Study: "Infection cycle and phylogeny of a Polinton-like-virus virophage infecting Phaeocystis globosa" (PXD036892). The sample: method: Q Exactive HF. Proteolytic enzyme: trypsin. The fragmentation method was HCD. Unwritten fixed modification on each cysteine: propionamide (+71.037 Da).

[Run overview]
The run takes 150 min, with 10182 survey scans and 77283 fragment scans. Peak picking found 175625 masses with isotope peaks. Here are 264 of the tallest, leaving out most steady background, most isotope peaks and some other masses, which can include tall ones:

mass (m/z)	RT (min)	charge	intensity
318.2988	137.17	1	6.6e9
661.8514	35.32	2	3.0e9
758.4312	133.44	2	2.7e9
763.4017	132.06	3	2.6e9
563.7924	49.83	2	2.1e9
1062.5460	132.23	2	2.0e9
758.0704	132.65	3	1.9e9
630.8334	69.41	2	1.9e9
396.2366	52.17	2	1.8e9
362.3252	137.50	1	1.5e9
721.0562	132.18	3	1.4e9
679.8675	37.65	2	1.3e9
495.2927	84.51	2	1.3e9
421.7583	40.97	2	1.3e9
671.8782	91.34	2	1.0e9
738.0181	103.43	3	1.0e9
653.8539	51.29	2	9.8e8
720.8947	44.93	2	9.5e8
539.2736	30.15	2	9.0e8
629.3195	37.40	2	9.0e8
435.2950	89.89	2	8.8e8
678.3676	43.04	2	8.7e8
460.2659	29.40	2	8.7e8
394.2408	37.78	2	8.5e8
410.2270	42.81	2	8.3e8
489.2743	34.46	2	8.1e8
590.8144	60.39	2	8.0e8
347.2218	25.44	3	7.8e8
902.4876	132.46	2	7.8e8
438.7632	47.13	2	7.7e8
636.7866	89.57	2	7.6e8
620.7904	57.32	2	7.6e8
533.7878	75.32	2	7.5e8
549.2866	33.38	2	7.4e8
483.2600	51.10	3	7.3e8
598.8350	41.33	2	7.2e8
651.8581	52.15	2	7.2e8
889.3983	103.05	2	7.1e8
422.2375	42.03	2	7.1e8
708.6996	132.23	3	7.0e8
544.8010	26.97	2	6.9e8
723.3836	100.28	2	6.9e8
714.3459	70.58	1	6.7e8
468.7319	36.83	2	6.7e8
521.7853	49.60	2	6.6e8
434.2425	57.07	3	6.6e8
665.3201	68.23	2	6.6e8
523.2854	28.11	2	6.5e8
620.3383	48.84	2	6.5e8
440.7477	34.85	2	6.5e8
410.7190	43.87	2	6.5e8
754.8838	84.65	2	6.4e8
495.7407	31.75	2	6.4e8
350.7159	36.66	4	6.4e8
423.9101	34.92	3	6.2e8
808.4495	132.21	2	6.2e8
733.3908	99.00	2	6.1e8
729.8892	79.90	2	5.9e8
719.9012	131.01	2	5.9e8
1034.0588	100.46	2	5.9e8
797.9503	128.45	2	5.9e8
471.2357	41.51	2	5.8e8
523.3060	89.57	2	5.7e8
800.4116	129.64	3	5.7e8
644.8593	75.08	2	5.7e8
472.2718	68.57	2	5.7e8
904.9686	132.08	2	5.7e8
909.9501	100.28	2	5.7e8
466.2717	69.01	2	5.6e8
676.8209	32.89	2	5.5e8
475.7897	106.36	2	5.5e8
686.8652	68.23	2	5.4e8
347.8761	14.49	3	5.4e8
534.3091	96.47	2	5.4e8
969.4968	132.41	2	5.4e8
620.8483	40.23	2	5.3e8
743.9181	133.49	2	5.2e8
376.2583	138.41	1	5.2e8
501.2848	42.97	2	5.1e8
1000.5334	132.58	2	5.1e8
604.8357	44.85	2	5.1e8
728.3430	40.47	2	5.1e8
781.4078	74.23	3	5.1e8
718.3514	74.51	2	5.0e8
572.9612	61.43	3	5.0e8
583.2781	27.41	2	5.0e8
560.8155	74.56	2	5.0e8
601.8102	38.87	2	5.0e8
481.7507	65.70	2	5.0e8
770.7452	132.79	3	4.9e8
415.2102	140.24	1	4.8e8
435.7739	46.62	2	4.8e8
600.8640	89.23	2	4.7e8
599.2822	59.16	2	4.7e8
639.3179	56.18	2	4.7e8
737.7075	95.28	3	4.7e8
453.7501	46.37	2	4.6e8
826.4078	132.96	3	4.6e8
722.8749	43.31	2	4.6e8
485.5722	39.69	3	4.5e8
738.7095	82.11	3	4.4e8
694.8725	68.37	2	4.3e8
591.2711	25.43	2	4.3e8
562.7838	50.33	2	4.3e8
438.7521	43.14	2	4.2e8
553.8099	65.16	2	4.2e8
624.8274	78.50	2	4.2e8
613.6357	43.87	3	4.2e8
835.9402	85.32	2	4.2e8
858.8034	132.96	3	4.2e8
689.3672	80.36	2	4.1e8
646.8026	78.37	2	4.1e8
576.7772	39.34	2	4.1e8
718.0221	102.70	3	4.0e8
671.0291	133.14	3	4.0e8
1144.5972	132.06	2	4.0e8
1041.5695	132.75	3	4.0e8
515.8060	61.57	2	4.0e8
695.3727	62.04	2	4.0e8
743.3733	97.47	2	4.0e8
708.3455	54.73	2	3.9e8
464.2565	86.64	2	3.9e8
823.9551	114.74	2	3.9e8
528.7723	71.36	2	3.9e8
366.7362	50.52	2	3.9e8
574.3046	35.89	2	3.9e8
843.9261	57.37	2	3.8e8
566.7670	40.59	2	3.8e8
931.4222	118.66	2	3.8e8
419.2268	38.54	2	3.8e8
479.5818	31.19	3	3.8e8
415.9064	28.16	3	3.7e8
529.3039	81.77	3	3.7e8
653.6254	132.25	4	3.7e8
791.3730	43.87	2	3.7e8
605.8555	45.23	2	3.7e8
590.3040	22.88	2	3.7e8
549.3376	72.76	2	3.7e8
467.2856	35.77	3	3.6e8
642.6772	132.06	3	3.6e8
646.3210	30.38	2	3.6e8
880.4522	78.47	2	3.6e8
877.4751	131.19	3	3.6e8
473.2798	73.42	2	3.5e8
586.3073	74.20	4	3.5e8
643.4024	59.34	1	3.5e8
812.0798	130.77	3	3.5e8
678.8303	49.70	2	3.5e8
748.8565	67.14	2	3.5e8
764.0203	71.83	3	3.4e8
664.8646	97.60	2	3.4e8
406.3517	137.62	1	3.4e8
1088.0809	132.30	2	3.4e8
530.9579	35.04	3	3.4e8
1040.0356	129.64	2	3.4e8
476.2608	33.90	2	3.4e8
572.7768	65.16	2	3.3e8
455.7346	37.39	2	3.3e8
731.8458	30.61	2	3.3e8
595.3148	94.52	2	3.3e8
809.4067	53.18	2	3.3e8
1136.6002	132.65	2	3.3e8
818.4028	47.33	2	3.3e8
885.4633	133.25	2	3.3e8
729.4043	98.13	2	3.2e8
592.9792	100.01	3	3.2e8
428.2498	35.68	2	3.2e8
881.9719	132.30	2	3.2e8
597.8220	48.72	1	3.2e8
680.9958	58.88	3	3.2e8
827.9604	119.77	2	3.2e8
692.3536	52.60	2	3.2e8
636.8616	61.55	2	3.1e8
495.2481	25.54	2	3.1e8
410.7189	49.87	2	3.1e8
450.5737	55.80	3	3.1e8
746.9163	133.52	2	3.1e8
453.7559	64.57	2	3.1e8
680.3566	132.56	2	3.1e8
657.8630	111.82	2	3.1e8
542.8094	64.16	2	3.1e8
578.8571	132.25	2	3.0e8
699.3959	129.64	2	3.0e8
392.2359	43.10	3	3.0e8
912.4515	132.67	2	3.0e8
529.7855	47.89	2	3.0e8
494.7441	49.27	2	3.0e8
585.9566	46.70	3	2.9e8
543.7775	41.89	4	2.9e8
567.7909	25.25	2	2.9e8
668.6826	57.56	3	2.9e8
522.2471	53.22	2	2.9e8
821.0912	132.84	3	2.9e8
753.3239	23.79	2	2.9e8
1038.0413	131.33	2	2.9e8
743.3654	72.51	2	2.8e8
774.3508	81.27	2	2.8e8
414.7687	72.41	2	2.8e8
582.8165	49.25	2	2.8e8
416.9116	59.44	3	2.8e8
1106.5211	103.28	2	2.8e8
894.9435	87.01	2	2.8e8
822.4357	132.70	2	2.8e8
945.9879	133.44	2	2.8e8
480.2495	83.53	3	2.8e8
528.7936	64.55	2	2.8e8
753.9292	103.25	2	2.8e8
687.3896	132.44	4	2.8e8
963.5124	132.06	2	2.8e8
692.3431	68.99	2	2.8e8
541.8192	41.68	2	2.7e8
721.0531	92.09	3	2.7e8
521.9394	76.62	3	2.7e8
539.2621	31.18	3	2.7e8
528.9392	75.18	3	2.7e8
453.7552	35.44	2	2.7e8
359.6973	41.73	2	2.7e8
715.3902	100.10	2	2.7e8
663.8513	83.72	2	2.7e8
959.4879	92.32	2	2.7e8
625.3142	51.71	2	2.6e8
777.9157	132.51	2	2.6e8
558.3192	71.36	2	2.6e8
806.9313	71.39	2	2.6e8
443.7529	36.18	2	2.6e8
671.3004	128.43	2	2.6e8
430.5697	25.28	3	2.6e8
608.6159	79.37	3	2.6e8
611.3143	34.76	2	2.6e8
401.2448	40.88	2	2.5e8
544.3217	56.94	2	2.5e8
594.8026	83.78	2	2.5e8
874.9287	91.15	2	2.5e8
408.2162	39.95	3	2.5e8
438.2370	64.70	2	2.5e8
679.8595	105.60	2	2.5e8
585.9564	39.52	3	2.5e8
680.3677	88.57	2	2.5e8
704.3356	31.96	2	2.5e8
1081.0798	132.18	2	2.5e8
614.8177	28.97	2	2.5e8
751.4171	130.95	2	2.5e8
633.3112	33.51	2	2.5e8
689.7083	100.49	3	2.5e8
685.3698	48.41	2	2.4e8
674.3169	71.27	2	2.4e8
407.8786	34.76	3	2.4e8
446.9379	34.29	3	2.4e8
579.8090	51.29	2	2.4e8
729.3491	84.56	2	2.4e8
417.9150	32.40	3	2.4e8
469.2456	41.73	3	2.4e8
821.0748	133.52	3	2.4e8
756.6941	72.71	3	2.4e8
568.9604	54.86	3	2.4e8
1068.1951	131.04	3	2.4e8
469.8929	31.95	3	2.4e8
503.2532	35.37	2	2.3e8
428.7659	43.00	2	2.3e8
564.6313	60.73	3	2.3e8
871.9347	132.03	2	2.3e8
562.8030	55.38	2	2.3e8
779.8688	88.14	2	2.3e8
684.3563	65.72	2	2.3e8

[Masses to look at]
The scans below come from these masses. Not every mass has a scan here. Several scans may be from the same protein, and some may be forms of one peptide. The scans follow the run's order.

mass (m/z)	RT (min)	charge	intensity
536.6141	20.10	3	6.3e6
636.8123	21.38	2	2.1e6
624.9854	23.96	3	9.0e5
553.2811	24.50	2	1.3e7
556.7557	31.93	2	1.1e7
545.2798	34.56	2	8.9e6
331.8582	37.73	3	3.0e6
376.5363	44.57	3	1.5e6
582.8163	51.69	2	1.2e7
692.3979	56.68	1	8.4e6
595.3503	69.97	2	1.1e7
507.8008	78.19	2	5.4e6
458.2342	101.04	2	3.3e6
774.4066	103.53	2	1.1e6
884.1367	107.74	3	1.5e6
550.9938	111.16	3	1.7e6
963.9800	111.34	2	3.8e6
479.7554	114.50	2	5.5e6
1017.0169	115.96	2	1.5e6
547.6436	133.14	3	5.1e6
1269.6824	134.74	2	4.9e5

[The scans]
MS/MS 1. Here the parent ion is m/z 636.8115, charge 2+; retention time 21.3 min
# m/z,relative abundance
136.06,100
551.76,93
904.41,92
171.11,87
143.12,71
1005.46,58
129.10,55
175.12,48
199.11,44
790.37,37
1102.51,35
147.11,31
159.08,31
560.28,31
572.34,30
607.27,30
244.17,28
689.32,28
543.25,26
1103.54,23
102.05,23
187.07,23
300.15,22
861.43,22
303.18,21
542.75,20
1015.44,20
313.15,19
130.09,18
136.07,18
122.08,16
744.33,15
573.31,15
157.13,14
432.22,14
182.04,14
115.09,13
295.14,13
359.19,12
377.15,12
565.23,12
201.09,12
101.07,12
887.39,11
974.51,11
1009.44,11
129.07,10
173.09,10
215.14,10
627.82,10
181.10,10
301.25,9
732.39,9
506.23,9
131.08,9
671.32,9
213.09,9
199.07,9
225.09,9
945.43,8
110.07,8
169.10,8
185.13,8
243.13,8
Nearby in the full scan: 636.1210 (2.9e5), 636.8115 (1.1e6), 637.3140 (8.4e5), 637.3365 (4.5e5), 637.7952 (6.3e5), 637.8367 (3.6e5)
Best candidate: GLPTNTEQEGAR
How sure: 99%
Protein: E2F/DP family winged-helix DNA-binding domain-containing protein (PANT1444_LOCUS12508, A0A7S0ESD6, Phaeocystis antarctica)
Interpreted peaks: 101.07 -> imm(Q) | 102.05 -> imm(E) | 129.07 -> internal-GA | 143.12 -> a2+ | 159.08 -> internal-EG-CO | 171.11 -> b2+ | 175.12 -> y1+ | 181.10 -> internal-PT-H2O | 187.07 -> internal-EG | 199.11 -> internal-PT | 295.14 -> internal-PTN-H2O | 303.18 -> y3+ | 313.15 -> internal-PTN | 432.22 -> y4+ | 542.75 -> y10-H2O++ | 543.25 -> y5-NH3+ | 551.76 -> y10++ | 560.28 -> y5+ | 689.32 -> y6+ | 790.37 -> y7+ | 887.39 -> y8-NH3+ | 904.41 -> y8+ | 1005.46 -> y9+ | 1102.51 -> y10+

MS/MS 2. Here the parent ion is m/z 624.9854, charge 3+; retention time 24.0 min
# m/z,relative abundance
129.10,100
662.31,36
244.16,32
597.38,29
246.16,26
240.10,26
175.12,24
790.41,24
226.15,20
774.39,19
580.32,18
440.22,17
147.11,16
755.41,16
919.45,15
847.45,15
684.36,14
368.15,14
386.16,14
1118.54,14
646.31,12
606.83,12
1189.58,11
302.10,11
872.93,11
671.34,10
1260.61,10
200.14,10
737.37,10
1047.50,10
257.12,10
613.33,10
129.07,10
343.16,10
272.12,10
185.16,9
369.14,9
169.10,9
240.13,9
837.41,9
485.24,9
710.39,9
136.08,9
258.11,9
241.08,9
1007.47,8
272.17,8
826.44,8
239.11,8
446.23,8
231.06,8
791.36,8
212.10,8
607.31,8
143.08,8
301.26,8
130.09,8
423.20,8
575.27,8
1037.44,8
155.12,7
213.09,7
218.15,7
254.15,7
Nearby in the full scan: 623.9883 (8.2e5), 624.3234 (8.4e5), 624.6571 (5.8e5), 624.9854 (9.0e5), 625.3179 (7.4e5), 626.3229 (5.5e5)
Best candidate: unknown

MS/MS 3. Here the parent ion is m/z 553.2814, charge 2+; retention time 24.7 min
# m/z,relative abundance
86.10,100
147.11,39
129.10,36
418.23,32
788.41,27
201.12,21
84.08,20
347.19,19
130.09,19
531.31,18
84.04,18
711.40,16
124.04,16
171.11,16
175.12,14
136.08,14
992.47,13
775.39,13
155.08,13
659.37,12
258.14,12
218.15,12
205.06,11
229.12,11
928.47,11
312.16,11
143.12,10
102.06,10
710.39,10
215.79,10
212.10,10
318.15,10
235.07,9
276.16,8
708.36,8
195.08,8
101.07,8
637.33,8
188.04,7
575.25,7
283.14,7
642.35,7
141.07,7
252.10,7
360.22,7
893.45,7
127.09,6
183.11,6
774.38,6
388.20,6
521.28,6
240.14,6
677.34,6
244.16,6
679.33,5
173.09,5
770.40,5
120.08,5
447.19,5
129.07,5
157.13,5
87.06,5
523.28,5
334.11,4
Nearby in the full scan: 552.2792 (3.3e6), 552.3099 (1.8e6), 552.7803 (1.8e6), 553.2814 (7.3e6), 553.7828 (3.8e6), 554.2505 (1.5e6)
Best candidate: LGM[Oxidation]EQIAAEK
How sure: 99%
Protein: PCI domain-containing protein (PANT1444_LOCUS16650, A0A7S0HRL9, Phaeocystis antarctica)
Interpreted peaks: 84.04 -> imm(E-H2O) | 84.08 -> imm(K-NH3) | 86.10 -> imm(L/I) | 101.07 -> imm(Q) | 102.06 -> imm(E) | 129.10 -> y1-H2O+ | 130.09 -> y1-NH3+ | 143.12 -> a2+ | 147.11 -> y1+ | 171.11 -> b2+ | 205.06 -> internal-GM[Oxidation] | 258.14 -> y2-H2O+ | 276.16 -> y2+ | 318.15 -> b3+ | 334.11 -> internal-GM[Oxidation]E | 347.19 -> y3+ | 418.23 -> y4+ | 447.19 -> b4+ | 521.28 -> prec-CH4SO++ | 531.31 -> y5+ | 575.25 -> b5+ | 642.35 -> y6-NH3+ | 659.37 -> y6+ | 770.40 -> y7-H2O+ | 788.41 -> y7+ | 928.47 -> y9-CH4SO+ | 992.47 -> y9+

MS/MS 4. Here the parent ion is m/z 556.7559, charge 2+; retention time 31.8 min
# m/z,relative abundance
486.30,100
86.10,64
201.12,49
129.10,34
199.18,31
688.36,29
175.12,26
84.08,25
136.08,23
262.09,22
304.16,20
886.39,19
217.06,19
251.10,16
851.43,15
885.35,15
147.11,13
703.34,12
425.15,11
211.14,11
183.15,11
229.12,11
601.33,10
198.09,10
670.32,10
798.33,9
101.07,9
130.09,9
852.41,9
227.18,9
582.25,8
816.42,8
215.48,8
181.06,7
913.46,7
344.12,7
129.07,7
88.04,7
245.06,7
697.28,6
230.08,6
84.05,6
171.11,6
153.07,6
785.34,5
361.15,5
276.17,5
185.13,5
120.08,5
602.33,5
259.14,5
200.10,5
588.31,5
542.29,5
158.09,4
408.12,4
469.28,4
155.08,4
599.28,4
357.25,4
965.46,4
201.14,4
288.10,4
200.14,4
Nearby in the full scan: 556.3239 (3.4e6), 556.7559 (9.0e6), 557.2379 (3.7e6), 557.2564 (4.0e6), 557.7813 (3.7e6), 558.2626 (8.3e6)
Best candidate: M[Oxidation]NYSDPITR
How sure: 99%
Protein: PCI domain-containing protein (PANT1444_LOCUS16650, A0A7S0HRL9, Phaeocystis antarctica)
Interpreted peaks: 86.10 -> imm(L/I) | 88.04 -> imm(D) | 136.08 -> imm(Y) | 158.09 -> y1-NH3+ | 175.12 -> y1+ | 183.15 -> internal-PI-CO | 198.09 -> b2-CH4SO+ | 211.14 -> internal-PI | 245.06 -> b2-NH3+ | 251.10 -> internal-YS | 259.14 -> y2-NH3+ | 262.09 -> b2+ | 276.17 -> y2+ | 408.12 -> b3-NH3+ | 425.15 -> b3+ | 469.28 -> y4-NH3+ | 486.30 -> y4+ | 601.33 -> y5+ | 688.36 -> y6+ | 851.43 -> y7+ | 965.46 -> y8+

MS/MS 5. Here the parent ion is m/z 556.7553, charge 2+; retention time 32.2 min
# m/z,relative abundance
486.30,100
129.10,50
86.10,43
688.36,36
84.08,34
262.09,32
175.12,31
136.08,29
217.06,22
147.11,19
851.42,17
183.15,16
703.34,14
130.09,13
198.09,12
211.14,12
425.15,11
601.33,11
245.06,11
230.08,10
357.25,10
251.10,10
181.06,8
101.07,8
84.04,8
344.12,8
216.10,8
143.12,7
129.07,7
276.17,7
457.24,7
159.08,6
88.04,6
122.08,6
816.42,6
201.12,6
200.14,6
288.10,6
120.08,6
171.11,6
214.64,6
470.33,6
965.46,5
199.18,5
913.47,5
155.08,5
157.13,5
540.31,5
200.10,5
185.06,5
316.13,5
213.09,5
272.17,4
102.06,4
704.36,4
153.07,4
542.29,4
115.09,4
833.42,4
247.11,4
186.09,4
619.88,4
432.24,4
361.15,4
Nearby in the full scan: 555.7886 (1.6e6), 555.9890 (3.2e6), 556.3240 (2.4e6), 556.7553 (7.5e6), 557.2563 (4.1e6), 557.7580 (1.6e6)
Same precursor as scan 4 and at about the same time. The peaks in common include that scan's b3+, y1+, y2+, y4+, y5+, y6+, y7+ and y8+.
Best candidate: M[Oxidation]NYSDPITR
How sure: 99%
Protein: PCI domain-containing protein (PANT1444_LOCUS16650, A0A7S0HRL9, Phaeocystis antarctica)
Interpreted peaks: 86.10 -> imm(L/I) | 88.04 -> imm(D) | 136.08 -> imm(Y) | 175.12 -> y1+ | 183.15 -> internal-PI-CO | 198.09 -> b2-CH4SO+ | 211.14 -> internal-PI | 213.09 -> internal-DP | 245.06 -> b2-NH3+ | 251.10 -> internal-YS | 262.09 -> b2+ | 276.17 -> y2+ | 361.15 -> b3-CH4SO+ | 425.15 -> b3+ | 486.30 -> y4+ | 601.33 -> y5+ | 688.36 -> y6+ | 833.42 -> y7-H2O+ | 851.42 -> y7+ | 965.46 -> y8+

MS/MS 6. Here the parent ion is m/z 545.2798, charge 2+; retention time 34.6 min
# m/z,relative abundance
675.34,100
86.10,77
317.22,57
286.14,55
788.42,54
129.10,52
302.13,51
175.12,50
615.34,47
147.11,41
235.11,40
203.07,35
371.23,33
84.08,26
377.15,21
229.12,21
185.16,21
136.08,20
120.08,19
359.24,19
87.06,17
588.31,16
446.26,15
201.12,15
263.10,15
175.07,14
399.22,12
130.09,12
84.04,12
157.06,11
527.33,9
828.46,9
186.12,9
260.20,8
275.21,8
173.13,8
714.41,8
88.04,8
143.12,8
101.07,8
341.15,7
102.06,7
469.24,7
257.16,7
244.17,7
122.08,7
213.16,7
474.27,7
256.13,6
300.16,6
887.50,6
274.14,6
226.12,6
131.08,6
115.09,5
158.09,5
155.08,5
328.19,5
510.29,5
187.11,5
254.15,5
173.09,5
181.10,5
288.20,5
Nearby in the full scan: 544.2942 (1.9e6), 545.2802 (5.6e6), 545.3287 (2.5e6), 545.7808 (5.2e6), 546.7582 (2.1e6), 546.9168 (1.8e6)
Best candidate: SDVISNDAIR
How sure: 99%
Protein: phosphoribosylformylglycinamidine cyclo-ligase (PANT1444_LOCUS12209, A0A7S0ERF3, Phaeocystis antarctica)
Interpreted peaks: 86.10 -> imm(L/I) | 87.06 -> imm(N) | 88.04 -> imm(D) | 158.09 -> y1-NH3+ | 175.07 -> a2+ | 175.12 -> y1+ | 203.07 -> b2+ | 274.14 -> a3+ | 288.20 -> y2+ | 300.16 -> internal-DAI | 302.13 -> b3+ | 359.24 -> y3+ | 474.27 -> y4+ | 588.31 -> y5+ | 675.34 -> y6+ | 788.42 -> y7+ | 887.50 -> y8+

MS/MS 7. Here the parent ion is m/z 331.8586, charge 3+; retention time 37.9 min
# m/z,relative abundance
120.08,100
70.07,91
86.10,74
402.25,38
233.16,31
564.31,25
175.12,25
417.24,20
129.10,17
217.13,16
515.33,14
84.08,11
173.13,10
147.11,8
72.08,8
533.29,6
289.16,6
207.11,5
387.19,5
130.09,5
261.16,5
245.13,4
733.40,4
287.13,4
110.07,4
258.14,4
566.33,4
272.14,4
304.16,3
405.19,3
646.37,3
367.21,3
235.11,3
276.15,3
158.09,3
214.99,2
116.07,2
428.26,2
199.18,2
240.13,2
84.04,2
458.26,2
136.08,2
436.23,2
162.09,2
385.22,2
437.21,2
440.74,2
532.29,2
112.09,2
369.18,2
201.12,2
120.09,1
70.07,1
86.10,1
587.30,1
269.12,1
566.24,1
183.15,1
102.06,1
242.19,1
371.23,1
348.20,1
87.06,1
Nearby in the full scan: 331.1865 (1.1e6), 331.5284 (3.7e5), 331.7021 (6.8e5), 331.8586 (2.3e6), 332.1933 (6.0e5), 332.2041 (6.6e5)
Best candidate: LFSLKEEK
How sure: 99%
Protein: UBC core domain-containing protein (PANT1444_LOCUS20587, A0A7S0I4T2, Phaeocystis antarctica)
Interpreted peaks: 84.04 -> imm(E-H2O) | 84.08 -> imm(K-NH3) | 86.10 -> imm(L/I) | 102.06 -> imm(E) | 120.08 -> imm(F) | 129.10 -> y1-H2O+ | 130.09 -> y1-NH3+ | 147.11 -> y1+ | 173.13 -> internal-SL-CO | 201.12 -> internal-SL | 207.11 -> internal-FS-CO | 233.16 -> a2+ | 235.11 -> internal-FS | 258.14 -> y2-H2O+ | 261.16 -> b2+ | 276.15 -> y2+ | 367.21 -> y6++ | 387.19 -> y3-H2O+ | 405.19 -> y3+ | 440.74 -> y7++ | 458.26 -> internal-SLKE | 533.29 -> y4+ | 646.37 -> y5+ | 733.40 -> y6+

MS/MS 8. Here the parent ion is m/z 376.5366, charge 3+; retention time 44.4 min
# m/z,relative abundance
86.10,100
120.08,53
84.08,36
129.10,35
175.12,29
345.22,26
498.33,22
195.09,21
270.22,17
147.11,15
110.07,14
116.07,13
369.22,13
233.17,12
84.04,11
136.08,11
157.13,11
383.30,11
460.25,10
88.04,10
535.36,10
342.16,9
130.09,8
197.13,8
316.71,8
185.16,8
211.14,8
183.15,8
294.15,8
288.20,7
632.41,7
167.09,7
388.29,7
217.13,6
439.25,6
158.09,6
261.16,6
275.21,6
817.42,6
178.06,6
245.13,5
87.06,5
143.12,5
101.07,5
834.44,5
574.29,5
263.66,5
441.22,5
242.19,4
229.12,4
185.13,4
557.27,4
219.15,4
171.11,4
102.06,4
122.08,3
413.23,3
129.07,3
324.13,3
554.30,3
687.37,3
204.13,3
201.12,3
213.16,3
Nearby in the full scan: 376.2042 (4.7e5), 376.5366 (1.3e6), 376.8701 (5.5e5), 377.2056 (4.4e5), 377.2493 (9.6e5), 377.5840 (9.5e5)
Best candidate: VGHFLNDGLR
How sure: 99%
Protein: phosphoribosylformylglycinamidine cyclo-ligase (PANT1444_LOCUS12209, A0A7S0ERF3, Phaeocystis antarctica)
Interpreted peaks: 86.10 -> imm(L/I) | 87.06 -> imm(N) | 88.04 -> imm(D) | 110.07 -> imm(H) | 120.08 -> imm(F) | 129.10 -> a2+ | 143.12 -> internal-GL-CO | 158.09 -> y1-NH3+ | 167.09 -> internal-GH-CO | 171.11 -> internal-GL | 175.12 -> y1+ | 195.09 -> internal-GH | 233.17 -> internal-FL-CO | 261.16 -> internal-FL | 288.20 -> y2+ | 294.15 -> b3+ | 342.16 -> internal-GHF | 345.22 -> y3+ | 413.23 -> a4+ | 441.22 -> b4+ | 460.25 -> y4+ | 554.30 -> b5+ | 557.27 -> y5-NH3+ | 574.29 -> y5+ | 687.37 -> y6+ | 817.42 -> y7-NH3+ | 834.44 -> y7+

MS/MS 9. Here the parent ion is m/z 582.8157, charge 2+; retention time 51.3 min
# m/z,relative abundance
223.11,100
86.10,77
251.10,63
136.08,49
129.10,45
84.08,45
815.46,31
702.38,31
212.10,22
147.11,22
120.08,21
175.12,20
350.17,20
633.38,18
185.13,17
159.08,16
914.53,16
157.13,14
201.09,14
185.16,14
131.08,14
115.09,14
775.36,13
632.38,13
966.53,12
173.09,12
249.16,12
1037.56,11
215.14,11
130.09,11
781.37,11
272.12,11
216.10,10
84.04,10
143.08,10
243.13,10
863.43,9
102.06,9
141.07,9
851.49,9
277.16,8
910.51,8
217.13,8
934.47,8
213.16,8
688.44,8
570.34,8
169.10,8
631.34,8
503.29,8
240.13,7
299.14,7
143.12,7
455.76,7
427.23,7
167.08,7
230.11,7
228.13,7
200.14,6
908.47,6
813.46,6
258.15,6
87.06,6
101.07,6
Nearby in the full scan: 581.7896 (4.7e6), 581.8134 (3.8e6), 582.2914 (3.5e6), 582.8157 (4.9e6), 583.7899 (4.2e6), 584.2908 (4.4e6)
Best candidate: SYVLAQNIEK
How sure: 99%
Protein: PCI domain-containing protein (PANT1444_LOCUS16650, A0A7S0HRL9, Phaeocystis antarctica)
Interpreted peaks: 84.04 -> imm(E-H2O) | 84.08 -> imm(K-NH3) | 86.10 -> imm(L/I) | 87.06 -> imm(N) | 101.07 -> imm(Q) | 102.06 -> imm(E) | 129.10 -> y1-H2O+ | 130.09 -> y1-NH3+ | 136.08 -> imm(Y) | 147.11 -> y1+ | 157.13 -> internal-LA-CO | 185.13 -> internal-LA | 185.16 -> internal-VL-CO | 200.14 -> internal-NI-CO | 213.16 -> internal-VL | 215.14 -> internal-IE-CO | 223.11 -> a2+ | 228.13 -> internal-NI | 243.13 -> internal-IE | 251.10 -> b2+ | 258.15 -> y2-H2O+ | 350.17 -> b3+ | 427.23 -> internal-LAQN | 503.29 -> y4+ | 631.34 -> y5+ | 702.38 -> y6+ | 815.46 -> y7+ | 914.53 -> y8+

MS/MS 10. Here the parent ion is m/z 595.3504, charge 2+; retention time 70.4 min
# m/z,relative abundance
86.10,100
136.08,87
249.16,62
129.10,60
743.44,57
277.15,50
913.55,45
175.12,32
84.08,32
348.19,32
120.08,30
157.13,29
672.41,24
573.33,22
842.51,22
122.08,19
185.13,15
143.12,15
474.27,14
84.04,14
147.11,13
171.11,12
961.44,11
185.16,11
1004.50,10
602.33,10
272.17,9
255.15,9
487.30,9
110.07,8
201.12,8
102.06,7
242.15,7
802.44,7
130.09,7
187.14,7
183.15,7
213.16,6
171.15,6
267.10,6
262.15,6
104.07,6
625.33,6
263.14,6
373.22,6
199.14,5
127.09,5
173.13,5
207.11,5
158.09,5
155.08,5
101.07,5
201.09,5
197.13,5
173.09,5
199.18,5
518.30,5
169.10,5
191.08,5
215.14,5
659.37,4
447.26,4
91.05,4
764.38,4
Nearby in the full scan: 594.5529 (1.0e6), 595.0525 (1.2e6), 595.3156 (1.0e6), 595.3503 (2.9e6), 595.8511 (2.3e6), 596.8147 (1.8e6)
Best candidate: YLAVAVVTTPR
How sure: 99%
Protein: PCI domain-containing protein (PANT1444_LOCUS16650, A0A7S0HRL9, Phaeocystis antarctica)
Interpreted peaks: 86.10 -> imm(L/I) | 136.08 -> imm(Y) | 143.12 -> internal-AV-CO | 157.13 -> internal-LA-CO | 158.09 -> y1-NH3+ | 171.11 -> internal-AV | 171.15 -> internal-VV-CO | 173.13 -> internal-VT-CO | 175.12 -> y1+ | 185.13 -> internal-LA | 199.14 -> internal-VV | 201.12 -> internal-VT | 242.15 -> internal-AVA | 249.16 -> a2+ | 255.15 -> y2-NH3+ | 272.17 -> y2+ | 277.15 -> b2+ | 348.19 -> b3+ | 373.22 -> y3+ | 447.26 -> b4+ | 474.27 -> y4+ | 518.30 -> b5+ | 573.33 -> y5+ | 672.41 -> y6+ | 743.44 -> y7+ | 842.51 -> y8+ | 913.55 -> y9+

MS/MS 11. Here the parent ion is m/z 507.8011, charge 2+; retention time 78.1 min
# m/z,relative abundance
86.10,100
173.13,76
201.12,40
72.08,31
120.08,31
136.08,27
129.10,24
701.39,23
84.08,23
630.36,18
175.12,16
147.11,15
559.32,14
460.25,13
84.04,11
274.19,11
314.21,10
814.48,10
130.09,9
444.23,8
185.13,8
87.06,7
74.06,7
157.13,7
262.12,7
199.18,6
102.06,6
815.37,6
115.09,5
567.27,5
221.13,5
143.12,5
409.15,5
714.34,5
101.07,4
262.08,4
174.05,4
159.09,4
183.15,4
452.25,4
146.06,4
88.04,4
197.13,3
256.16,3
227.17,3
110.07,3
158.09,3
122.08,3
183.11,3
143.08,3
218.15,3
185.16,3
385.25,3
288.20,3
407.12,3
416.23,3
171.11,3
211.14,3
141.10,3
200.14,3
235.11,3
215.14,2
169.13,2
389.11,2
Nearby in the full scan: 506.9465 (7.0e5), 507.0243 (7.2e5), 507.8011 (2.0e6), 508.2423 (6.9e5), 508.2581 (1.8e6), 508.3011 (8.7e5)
Best candidate: SLLAAVGEVR
How sure: 99%
Protein: AMP-dependent synthetase/ligase domain-containing protein (PANT1444_LOCUS5933, A0A7S0E9Z9, Phaeocystis antarctica)
Interpreted peaks: 72.08 -> imm(V) | 84.04 -> imm(E-H2O) | 86.10 -> imm(L/I) | 102.06 -> imm(E) | 115.09 -> internal-AA-CO | 143.08 -> internal-AA | 143.12 -> internal-AV-CO | 157.13 -> internal-LA-CO | 158.09 -> y1-NH3+ | 171.11 -> internal-AV | 173.13 -> a2+ | 175.12 -> y1+ | 183.11 -> b2-H2O+ | 185.13 -> internal-LA | 199.18 -> internal-LL-CO | 201.12 -> b2+ | 227.17 -> internal-LL | 256.16 -> internal-LAA | 274.19 -> y2+ | 314.21 -> b3+ | 385.25 -> b4+ | 460.25 -> y4+ | 559.32 -> y5+ | 630.36 -> y6+ | 701.39 -> y7+ | 814.48 -> y8+

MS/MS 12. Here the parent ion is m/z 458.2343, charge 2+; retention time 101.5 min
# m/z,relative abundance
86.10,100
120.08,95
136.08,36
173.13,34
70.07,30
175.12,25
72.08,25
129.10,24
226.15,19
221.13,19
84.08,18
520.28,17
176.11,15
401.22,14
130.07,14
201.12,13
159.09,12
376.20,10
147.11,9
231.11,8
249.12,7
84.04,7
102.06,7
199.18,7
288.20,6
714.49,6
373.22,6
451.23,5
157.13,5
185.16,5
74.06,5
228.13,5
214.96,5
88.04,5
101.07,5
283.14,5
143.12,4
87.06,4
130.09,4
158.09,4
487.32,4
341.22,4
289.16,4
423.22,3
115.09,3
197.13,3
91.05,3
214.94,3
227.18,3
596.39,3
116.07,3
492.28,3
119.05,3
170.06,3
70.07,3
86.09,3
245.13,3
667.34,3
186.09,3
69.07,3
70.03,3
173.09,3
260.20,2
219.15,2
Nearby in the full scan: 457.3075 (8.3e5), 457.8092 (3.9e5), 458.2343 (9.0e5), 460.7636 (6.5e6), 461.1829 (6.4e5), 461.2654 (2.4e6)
Best candidate: unassigned

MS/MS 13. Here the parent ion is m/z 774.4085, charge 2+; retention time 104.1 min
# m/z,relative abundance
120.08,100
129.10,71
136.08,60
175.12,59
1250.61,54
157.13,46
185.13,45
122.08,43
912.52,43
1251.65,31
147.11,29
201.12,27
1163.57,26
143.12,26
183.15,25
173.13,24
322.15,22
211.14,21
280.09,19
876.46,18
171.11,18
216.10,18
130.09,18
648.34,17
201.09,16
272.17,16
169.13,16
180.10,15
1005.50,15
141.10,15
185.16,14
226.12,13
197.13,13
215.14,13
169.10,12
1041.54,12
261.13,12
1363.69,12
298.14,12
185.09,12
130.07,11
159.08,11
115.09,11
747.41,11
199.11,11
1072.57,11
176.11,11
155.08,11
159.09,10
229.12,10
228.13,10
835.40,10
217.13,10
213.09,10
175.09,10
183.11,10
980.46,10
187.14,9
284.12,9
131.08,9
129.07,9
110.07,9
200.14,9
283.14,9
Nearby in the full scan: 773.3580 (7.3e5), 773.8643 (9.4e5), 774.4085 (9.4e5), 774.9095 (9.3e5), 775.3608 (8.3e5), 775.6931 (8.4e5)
Best candidate: ALISGTEEVLQTMR
How sure: 99%
Protein: phosphoribosylformylglycinamidine cyclo-ligase (PANT1444_LOCUS12209, A0A7S0ERF3, Phaeocystis antarctica)
Interpreted peaks: 157.13 -> a2+ | 175.12 -> y1+ | 185.13 -> b2+ | 648.34 -> y5+ | 747.41 -> y6+ | 876.46 -> y7+ | 1005.50 -> y8+ | 1163.57 -> y10+ | 1250.61 -> y11+ | 1363.69 -> y12+

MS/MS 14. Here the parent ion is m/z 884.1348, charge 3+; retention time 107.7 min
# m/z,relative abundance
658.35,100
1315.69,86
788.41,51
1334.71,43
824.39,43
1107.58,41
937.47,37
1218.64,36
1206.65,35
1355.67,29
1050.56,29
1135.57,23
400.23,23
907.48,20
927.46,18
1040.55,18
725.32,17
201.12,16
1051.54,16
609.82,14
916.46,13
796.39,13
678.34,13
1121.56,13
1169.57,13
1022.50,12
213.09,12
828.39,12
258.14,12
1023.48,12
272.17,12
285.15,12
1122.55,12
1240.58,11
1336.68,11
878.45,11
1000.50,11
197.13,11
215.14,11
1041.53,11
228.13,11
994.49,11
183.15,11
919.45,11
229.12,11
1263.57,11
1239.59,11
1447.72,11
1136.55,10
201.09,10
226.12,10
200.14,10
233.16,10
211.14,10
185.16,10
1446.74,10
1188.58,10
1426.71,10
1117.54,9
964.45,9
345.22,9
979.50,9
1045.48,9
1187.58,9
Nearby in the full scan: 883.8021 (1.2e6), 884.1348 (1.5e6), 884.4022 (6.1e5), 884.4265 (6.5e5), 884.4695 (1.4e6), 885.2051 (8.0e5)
Best candidate: IDSQSGHVILGVQPPDVYQQVIEK via the M+1 peak
How sure: 90%
Protein: PCI domain-containing protein (PANT1444_LOCUS16650, A0A7S0HRL9, Phaeocystis antarctica)
Interpreted peaks: 200.14 -> internal-VQ-CO | 201.12 -> a2+ | 213.09 -> internal-PD | 226.12 -> internal-QP | 228.13 -> internal-VQ | 229.12 -> b2+ | 258.14 -> y2-H2O+ | 285.15 -> internal-GVQ | 609.82 -> y10++ | 658.35 -> y11++ | 725.32 -> b7+ | 796.39 -> a8+ | 824.39 -> b8+ | 907.48 -> y7+ | 919.45 -> b9-H2O+ | 937.47 -> b9+ | 1050.56 -> b10+ | 1107.58 -> b11+ | 1206.65 -> b12+ | 1218.64 -> y10+ | 1315.69 -> y11+ | 1334.71 -> b13+ | 1426.71 -> y12-NH3+

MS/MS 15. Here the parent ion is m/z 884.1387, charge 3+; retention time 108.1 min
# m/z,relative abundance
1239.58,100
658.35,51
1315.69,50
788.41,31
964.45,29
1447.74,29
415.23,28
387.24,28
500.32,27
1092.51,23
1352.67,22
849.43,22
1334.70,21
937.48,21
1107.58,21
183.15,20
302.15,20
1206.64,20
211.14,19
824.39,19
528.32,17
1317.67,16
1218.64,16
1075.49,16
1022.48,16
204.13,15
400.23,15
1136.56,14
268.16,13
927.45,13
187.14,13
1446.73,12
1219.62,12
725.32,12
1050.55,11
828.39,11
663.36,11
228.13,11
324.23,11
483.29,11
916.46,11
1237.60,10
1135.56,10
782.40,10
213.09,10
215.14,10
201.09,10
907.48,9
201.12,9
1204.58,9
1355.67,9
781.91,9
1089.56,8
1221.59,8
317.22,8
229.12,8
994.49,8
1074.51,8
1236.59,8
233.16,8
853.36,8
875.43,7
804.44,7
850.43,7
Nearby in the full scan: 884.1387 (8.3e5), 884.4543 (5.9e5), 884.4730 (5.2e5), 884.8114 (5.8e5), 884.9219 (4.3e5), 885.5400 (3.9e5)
Best candidate: IDSQSGHVILGVQPPDVYQQVIEK via the M+1 peak
How sure: 90%
Protein: PCI domain-containing protein (PANT1444_LOCUS16650, A0A7S0HRL9, Phaeocystis antarctica)
Interpreted peaks: 201.12 -> a2+ | 229.12 -> b2+ | 658.35 -> y11++ | 725.32 -> b7+ | 824.39 -> b8+ | 907.48 -> y7+ | 937.48 -> b9+ | 1050.55 -> b10+ | 1089.56 -> b11-H2O+ | 1107.58 -> b11+ | 1206.64 -> b12+ | 1218.64 -> y10+ | 1315.69 -> y11+ | 1317.67 -> b13-NH3+ | 1334.70 -> b13+

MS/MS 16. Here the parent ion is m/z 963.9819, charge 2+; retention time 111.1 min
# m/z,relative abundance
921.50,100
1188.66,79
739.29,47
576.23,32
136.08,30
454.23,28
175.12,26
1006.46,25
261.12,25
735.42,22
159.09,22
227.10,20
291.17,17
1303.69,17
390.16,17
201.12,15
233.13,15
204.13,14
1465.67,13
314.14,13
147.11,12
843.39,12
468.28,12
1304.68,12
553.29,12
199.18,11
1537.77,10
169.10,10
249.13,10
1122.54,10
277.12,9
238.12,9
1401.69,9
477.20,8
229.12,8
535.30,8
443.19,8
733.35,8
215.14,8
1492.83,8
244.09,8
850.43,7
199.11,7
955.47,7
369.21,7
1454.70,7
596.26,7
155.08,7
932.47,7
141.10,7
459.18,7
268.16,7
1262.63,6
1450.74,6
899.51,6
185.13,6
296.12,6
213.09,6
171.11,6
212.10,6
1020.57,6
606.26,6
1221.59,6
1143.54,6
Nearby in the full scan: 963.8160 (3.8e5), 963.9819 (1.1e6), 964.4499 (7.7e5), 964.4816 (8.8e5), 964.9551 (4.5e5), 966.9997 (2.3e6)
Best candidate: YPESFDPAVPASLVYSGK
How sure: 99%
Protein: phosphoribosylformylglycinamidine cyclo-ligase (PANT1444_LOCUS12209, A0A7S0ERF3, Phaeocystis antarctica)
Interpreted peaks: 136.08 -> imm(Y) | 141.10 -> internal-PA-CO | 147.11 -> y1+ | 169.10 -> internal-PA | 171.11 -> internal-AV | 199.11 -> internal-PE-CO | 201.12 -> internal-SL | 204.13 -> y2+ | 213.09 -> internal-DP | 227.10 -> internal-PE | 233.13 -> a2+ | 261.12 -> b2+ | 268.16 -> internal-PAV | 291.17 -> y3+ | 296.12 -> internal-PES-H2O | 314.14 -> internal-PES | 369.21 -> internal-PASL | 390.16 -> b3+ | 454.23 -> y4+ | 459.18 -> b4-H2O+ | 468.28 -> internal-PASLV | 477.20 -> b4+ | 553.29 -> y5+ | 576.23 -> internal-PESFD | 606.26 -> b5-H2O+ | 739.29 -> b6+ | 921.50 -> y9+ | 955.47 -> prec-NH3++ | 1006.46 -> b9+ | 1020.57 -> y10+ | 1188.66 -> y12+ | 1303.69 -> y13+ | 1450.74 -> y14+

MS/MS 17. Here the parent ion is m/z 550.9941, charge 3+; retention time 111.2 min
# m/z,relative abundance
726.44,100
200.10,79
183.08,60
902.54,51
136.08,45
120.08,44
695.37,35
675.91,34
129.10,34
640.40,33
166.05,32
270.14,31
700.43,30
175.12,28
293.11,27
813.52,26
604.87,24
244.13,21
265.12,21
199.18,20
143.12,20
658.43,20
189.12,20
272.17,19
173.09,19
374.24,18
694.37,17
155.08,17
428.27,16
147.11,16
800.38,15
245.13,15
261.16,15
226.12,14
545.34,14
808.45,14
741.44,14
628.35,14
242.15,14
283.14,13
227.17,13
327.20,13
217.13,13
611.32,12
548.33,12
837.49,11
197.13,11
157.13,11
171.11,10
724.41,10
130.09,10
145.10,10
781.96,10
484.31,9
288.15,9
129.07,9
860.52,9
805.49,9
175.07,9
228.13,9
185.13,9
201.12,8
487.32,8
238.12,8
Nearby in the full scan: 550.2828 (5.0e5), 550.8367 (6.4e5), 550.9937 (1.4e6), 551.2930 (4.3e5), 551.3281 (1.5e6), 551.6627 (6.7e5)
Best candidate: AQTAALQLLLAERPR
How sure: 99%
Protein: DNA topoisomerase (ATP-hydrolyzing) (PANT1444_LOCUS21290, A0A7S0I5P0, Phaeocystis antarctica)
Interpreted peaks: 175.12 -> y1+ | 183.08 -> b2-NH3+ | 200.10 -> b2+ | 226.12 -> internal-TAA-H2O | 244.13 -> internal-TAA | 272.17 -> y2+ | 283.14 -> b3-H2O+ | 428.27 -> y3+ | 484.31 -> y8++ | 548.33 -> y9++ | 604.87 -> y10++ | 611.32 -> y5-NH3+ | 628.35 -> y5+ | 640.40 -> y11++ | 675.91 -> y12++ | 724.41 -> y6-NH3+ | 726.44 -> y13++ | 741.44 -> y6+ | 781.96 -> y14-NH3++ | 837.49 -> y7-NH3+

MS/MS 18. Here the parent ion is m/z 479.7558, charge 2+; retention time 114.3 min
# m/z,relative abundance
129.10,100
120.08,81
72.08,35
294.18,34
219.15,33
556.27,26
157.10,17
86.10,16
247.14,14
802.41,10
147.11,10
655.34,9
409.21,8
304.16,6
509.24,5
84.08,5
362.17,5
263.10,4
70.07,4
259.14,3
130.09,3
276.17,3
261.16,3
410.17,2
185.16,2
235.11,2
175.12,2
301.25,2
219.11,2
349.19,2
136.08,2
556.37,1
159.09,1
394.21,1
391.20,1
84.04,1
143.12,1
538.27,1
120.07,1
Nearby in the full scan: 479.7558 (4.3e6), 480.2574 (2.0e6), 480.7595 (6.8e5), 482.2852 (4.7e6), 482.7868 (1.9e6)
Best candidate: GVFVFDFK
How sure: 99%
Protein: UBC core domain-containing protein (PANT1444_LOCUS20587, A0A7S0I4T2, Phaeocystis antarctica)
Interpreted peaks: 72.08 -> imm(V) | 84.08 -> imm(K-NH3) | 120.08 -> imm(F) | 129.10 -> a2+ | 130.09 -> y1-NH3+ | 147.11 -> y1+ | 157.10 -> b2+ | 219.15 -> internal-VF-CO | 235.11 -> internal-FD-CO | 247.14 -> internal-VF | 263.10 -> internal-FD | 276.17 -> a3+ | 294.18 -> y2+ | 304.16 -> b3+ | 362.17 -> internal-VFD | 391.20 -> y3-H2O+ | 394.21 -> internal-FVF | 409.21 -> y3+ | 410.17 -> internal-FDF | 538.27 -> y4-H2O+ | 556.27 -> y4+ | 655.34 -> y5+ | 802.41 -> y6+

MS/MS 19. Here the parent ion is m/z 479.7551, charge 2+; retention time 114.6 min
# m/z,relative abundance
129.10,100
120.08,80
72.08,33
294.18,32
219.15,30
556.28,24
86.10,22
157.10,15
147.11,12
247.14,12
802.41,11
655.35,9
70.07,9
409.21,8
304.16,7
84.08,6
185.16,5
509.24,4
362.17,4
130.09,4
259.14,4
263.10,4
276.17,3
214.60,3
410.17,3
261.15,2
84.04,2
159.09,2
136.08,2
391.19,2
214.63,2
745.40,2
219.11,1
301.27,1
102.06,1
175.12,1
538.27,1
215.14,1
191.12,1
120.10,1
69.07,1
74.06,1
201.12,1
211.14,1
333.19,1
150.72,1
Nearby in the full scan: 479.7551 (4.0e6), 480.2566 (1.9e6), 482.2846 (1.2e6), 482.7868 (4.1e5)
The same precursor as scan 18 and at about the same time. Recurring here: scan 18's b2+, b3+, y1+, y2+, y3+, y4+, y5+ and y6+.
Best candidate: GVFVFDFK
How sure: 99%
Protein: UBC core domain-containing protein (PANT1444_LOCUS20587, A0A7S0I4T2, Phaeocystis antarctica)
Interpreted peaks: 72.08 -> imm(V) | 84.08 -> imm(K-NH3) | 120.08 -> imm(F) | 129.10 -> a2+ | 130.09 -> y1-NH3+ | 147.11 -> y1+ | 157.10 -> b2+ | 219.15 -> internal-VF-CO | 247.14 -> internal-VF | 263.10 -> internal-FD | 276.17 -> a3+ | 294.18 -> y2+ | 304.16 -> b3+ | 362.17 -> internal-VFD | 391.19 -> y3-H2O+ | 409.21 -> y3+ | 410.17 -> internal-FDF | 509.24 -> internal-FVFD | 538.27 -> y4-H2O+ | 556.28 -> y4+ | 655.35 -> y5+ | 802.41 -> y6+

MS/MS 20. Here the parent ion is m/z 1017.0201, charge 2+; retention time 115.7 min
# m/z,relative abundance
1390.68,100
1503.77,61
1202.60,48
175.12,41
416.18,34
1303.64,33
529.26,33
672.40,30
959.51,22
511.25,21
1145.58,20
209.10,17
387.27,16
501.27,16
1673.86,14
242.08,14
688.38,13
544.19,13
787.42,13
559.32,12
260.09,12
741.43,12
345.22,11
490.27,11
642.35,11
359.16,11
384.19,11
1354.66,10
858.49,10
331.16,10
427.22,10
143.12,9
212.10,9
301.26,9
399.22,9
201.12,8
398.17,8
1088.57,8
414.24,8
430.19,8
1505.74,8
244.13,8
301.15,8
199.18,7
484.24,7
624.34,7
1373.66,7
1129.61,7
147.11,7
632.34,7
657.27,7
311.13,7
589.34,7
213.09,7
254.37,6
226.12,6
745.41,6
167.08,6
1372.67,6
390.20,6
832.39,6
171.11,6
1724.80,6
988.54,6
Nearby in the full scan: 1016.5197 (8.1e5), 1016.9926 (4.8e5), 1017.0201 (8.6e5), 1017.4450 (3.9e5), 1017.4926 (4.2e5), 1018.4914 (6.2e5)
Best candidate: DSGVGIISTGGETADLGDLVR via the M+1 peak
How sure: 99%
Protein: phosphoribosylformylglycinamidine cyclo-ligase (PANT1444_LOCUS12209, A0A7S0ERF3, Phaeocystis antarctica)
Interpreted peaks: 143.12 -> internal-GI-CO | 171.11 -> internal-GI | 175.12 -> y1+ | 201.12 -> internal-IS | 226.12 -> internal-SGV-H2O | 242.08 -> b3-H2O+ | 244.13 -> internal-SGV | 260.09 -> b3+ | 301.15 -> internal-SGVG | 331.16 -> a4+ | 359.16 -> b4+ | 387.27 -> y3+ | 398.17 -> b5-H2O+ | 399.22 -> internal-LGDL | 416.18 -> b5+ | 501.27 -> a6+ | 511.25 -> b6-H2O+ | 529.26 -> b6+ | 559.32 -> y5+ | 624.34 -> b7-H2O+ | 642.35 -> b7+ | 672.40 -> y6+ | 787.42 -> y7+ | 959.51 -> y9+ | 1088.57 -> y10+ | 1145.58 -> y11+ | 1202.60 -> y12+ | 1303.64 -> y13+ | 1372.67 -> y14-H2O+ | 1373.66 -> y14-NH3+ | 1390.68 -> y14+ | 1503.77 -> y15+ | 1673.86 -> y17+

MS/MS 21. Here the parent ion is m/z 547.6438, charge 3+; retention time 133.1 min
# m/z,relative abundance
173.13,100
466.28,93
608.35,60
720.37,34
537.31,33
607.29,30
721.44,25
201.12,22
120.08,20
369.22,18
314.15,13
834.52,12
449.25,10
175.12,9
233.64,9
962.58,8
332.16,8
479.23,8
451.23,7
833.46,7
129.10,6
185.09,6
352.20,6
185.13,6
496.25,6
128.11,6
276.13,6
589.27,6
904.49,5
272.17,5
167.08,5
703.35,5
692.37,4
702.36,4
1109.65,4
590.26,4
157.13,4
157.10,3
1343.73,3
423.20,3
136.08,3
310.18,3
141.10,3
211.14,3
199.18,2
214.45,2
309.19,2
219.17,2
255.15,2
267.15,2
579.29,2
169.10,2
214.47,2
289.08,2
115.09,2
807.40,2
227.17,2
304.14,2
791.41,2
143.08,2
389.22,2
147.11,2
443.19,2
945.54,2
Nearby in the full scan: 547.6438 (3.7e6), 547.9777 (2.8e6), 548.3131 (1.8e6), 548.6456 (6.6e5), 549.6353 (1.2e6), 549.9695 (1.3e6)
Best candidate: TVPSFFQILAAPPPR
How sure: 99%
Protein: Enolpyruvate transferase domain-containing protein (PANT1444_LOCUS4206, A0A7S0HG39, Phaeocystis antarctica)
Interpreted peaks: 115.09 -> internal-AA-CO | 120.08 -> imm(F) | 141.10 -> internal-AP-CO | 143.08 -> internal-AA | 157.10 -> internal-PS-CO | 157.13 -> internal-LA-CO | 167.08 -> internal-PS-H2O | 169.10 -> internal-AP | 173.13 -> a2+ | 175.12 -> y1+ | 185.09 -> internal-PS | 185.13 -> internal-LA | 199.18 -> internal-IL-CO | 201.12 -> b2+ | 227.17 -> internal-IL | 233.64 -> y4++ | 255.15 -> y2-NH3+ | 272.17 -> y2+ | 276.13 -> internal-FQ | 314.15 -> internal-PSF-H2O | 332.16 -> internal-PSF | 352.20 -> y3-NH3+ | 369.22 -> y3+ | 389.22 -> internal-FQI | 423.20 -> internal-FFQ | 449.25 -> y4-NH3+ | 466.28 -> y4+ | 479.23 -> internal-PSFF | 537.31 -> y5+ | 607.29 -> internal-PSFFQ | 608.35 -> y6+ | 720.37 -> internal-PSFFQI | 807.40 -> b7+ | 834.52 -> y8+ | 945.54 -> y9-NH3+ | 962.58 -> y9+ | 1109.65 -> y10+

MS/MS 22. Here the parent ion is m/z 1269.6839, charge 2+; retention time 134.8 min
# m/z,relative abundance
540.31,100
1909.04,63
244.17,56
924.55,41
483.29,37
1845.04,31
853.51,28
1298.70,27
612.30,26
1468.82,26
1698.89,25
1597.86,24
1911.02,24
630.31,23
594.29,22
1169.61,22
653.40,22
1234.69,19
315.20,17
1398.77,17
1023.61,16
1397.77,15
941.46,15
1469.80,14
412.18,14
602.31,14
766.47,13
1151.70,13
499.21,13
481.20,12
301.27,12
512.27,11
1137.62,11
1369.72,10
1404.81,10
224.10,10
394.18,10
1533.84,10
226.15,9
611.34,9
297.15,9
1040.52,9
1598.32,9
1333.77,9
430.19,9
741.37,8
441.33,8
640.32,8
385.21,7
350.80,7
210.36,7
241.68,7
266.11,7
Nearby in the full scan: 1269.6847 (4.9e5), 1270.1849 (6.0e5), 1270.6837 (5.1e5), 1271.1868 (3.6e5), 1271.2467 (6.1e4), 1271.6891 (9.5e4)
Best candidate: unassigned

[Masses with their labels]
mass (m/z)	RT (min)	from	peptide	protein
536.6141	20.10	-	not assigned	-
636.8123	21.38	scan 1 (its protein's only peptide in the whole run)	GLPTNTEQEGAR	E2F/DP family winged-helix DNA-binding domain-containing protein (A0A7S0ESD6) (rests on one peptide)
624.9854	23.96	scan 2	not assigned	-
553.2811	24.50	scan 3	LGM[Oxidation]EQIAAEK	PCI domain-containing protein (A0A7S0HRL9)
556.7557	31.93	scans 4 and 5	M[Oxidation]NYSDPITR	PCI domain-containing protein (A0A7S0HRL9)
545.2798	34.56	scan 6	SDVISNDAIR	phosphoribosylformylglycinamidine cyclo-ligase (A0A7S0ERF3)
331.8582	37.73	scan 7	LFSLKEEK	UBC core domain-containing protein (A0A7S0I4T2)
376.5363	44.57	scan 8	VGHFLNDGLR	phosphoribosylformylglycinamidine cyclo-ligase (A0A7S0ERF3)
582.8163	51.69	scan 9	SYVLAQNIEK	PCI domain-containing protein (A0A7S0HRL9)
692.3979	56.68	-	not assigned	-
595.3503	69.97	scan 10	YLAVAVVTTPR	PCI domain-containing protein (A0A7S0HRL9)
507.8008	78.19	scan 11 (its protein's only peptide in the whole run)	SLLAAVGEVR	AMP-dependent synthetase/ligase domain-containing protein (A0A7S0E9Z9) (rests on one peptide)
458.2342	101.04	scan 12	not assigned	-
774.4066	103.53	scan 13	ALISGTEEVLQTMR	phosphoribosylformylglycinamidine cyclo-ligase (A0A7S0ERF3)
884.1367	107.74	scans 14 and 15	IDSQSGHVILGVQPPDVYQQVIEK via the M+1 peak	PCI domain-containing protein (A0A7S0HRL9)
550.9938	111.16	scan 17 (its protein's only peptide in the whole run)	AQTAALQLLLAERPR	DNA topoisomerase (ATP-hydrolyzing) (A0A7S0I5P0) (rests on one peptide)
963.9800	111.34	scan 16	YPESFDPAVPASLVYSGK	phosphoribosylformylglycinamidine cyclo-ligase (A0A7S0ERF3)
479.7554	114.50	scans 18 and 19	GVFVFDFK	UBC core domain-containing protein (A0A7S0I4T2)
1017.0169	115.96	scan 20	DSGVGIISTGGETADLGDLVR via the M+1 peak	phosphoribosylformylglycinamidine cyclo-ligase (A0A7S0ERF3)
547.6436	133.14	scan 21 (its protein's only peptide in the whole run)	TVPSFFQILAAPPPR	Enolpyruvate transferase domain-containing protein (A0A7S0HG39) (rests on one peptide)
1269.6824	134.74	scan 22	not assigned	-

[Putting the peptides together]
- Scans 3, 4, 5, 9, 10, 14 and 15: 5 peptides of PCI domain-containing protein (PANT1444_LOCUS16650, A0A7S0HRL9, Phaeocystis antarctica). These scans cover residues 78-88, 105-113, 179-188, 203-226 and 234-243 of its 250 residues.
- Scans 6, 8, 13, 16 and 20: 5 peptides of phosphoribosylformylglycinamidine cyclo-ligase (PANT1444_LOCUS12209, A0A7S0ERF3, Phaeocystis antarctica). These scans cover residues 146-180, 195-204, 249-266 and 321-330 of its 416 residues.
- Scans 7, 18 and 19: 2 peptides of UBC core domain-containing protein (PANT1444_LOCUS20587, A0A7S0I4T2, Phaeocystis antarctica). These scans cover residues 22-29 and 91-98 of its 203 residues.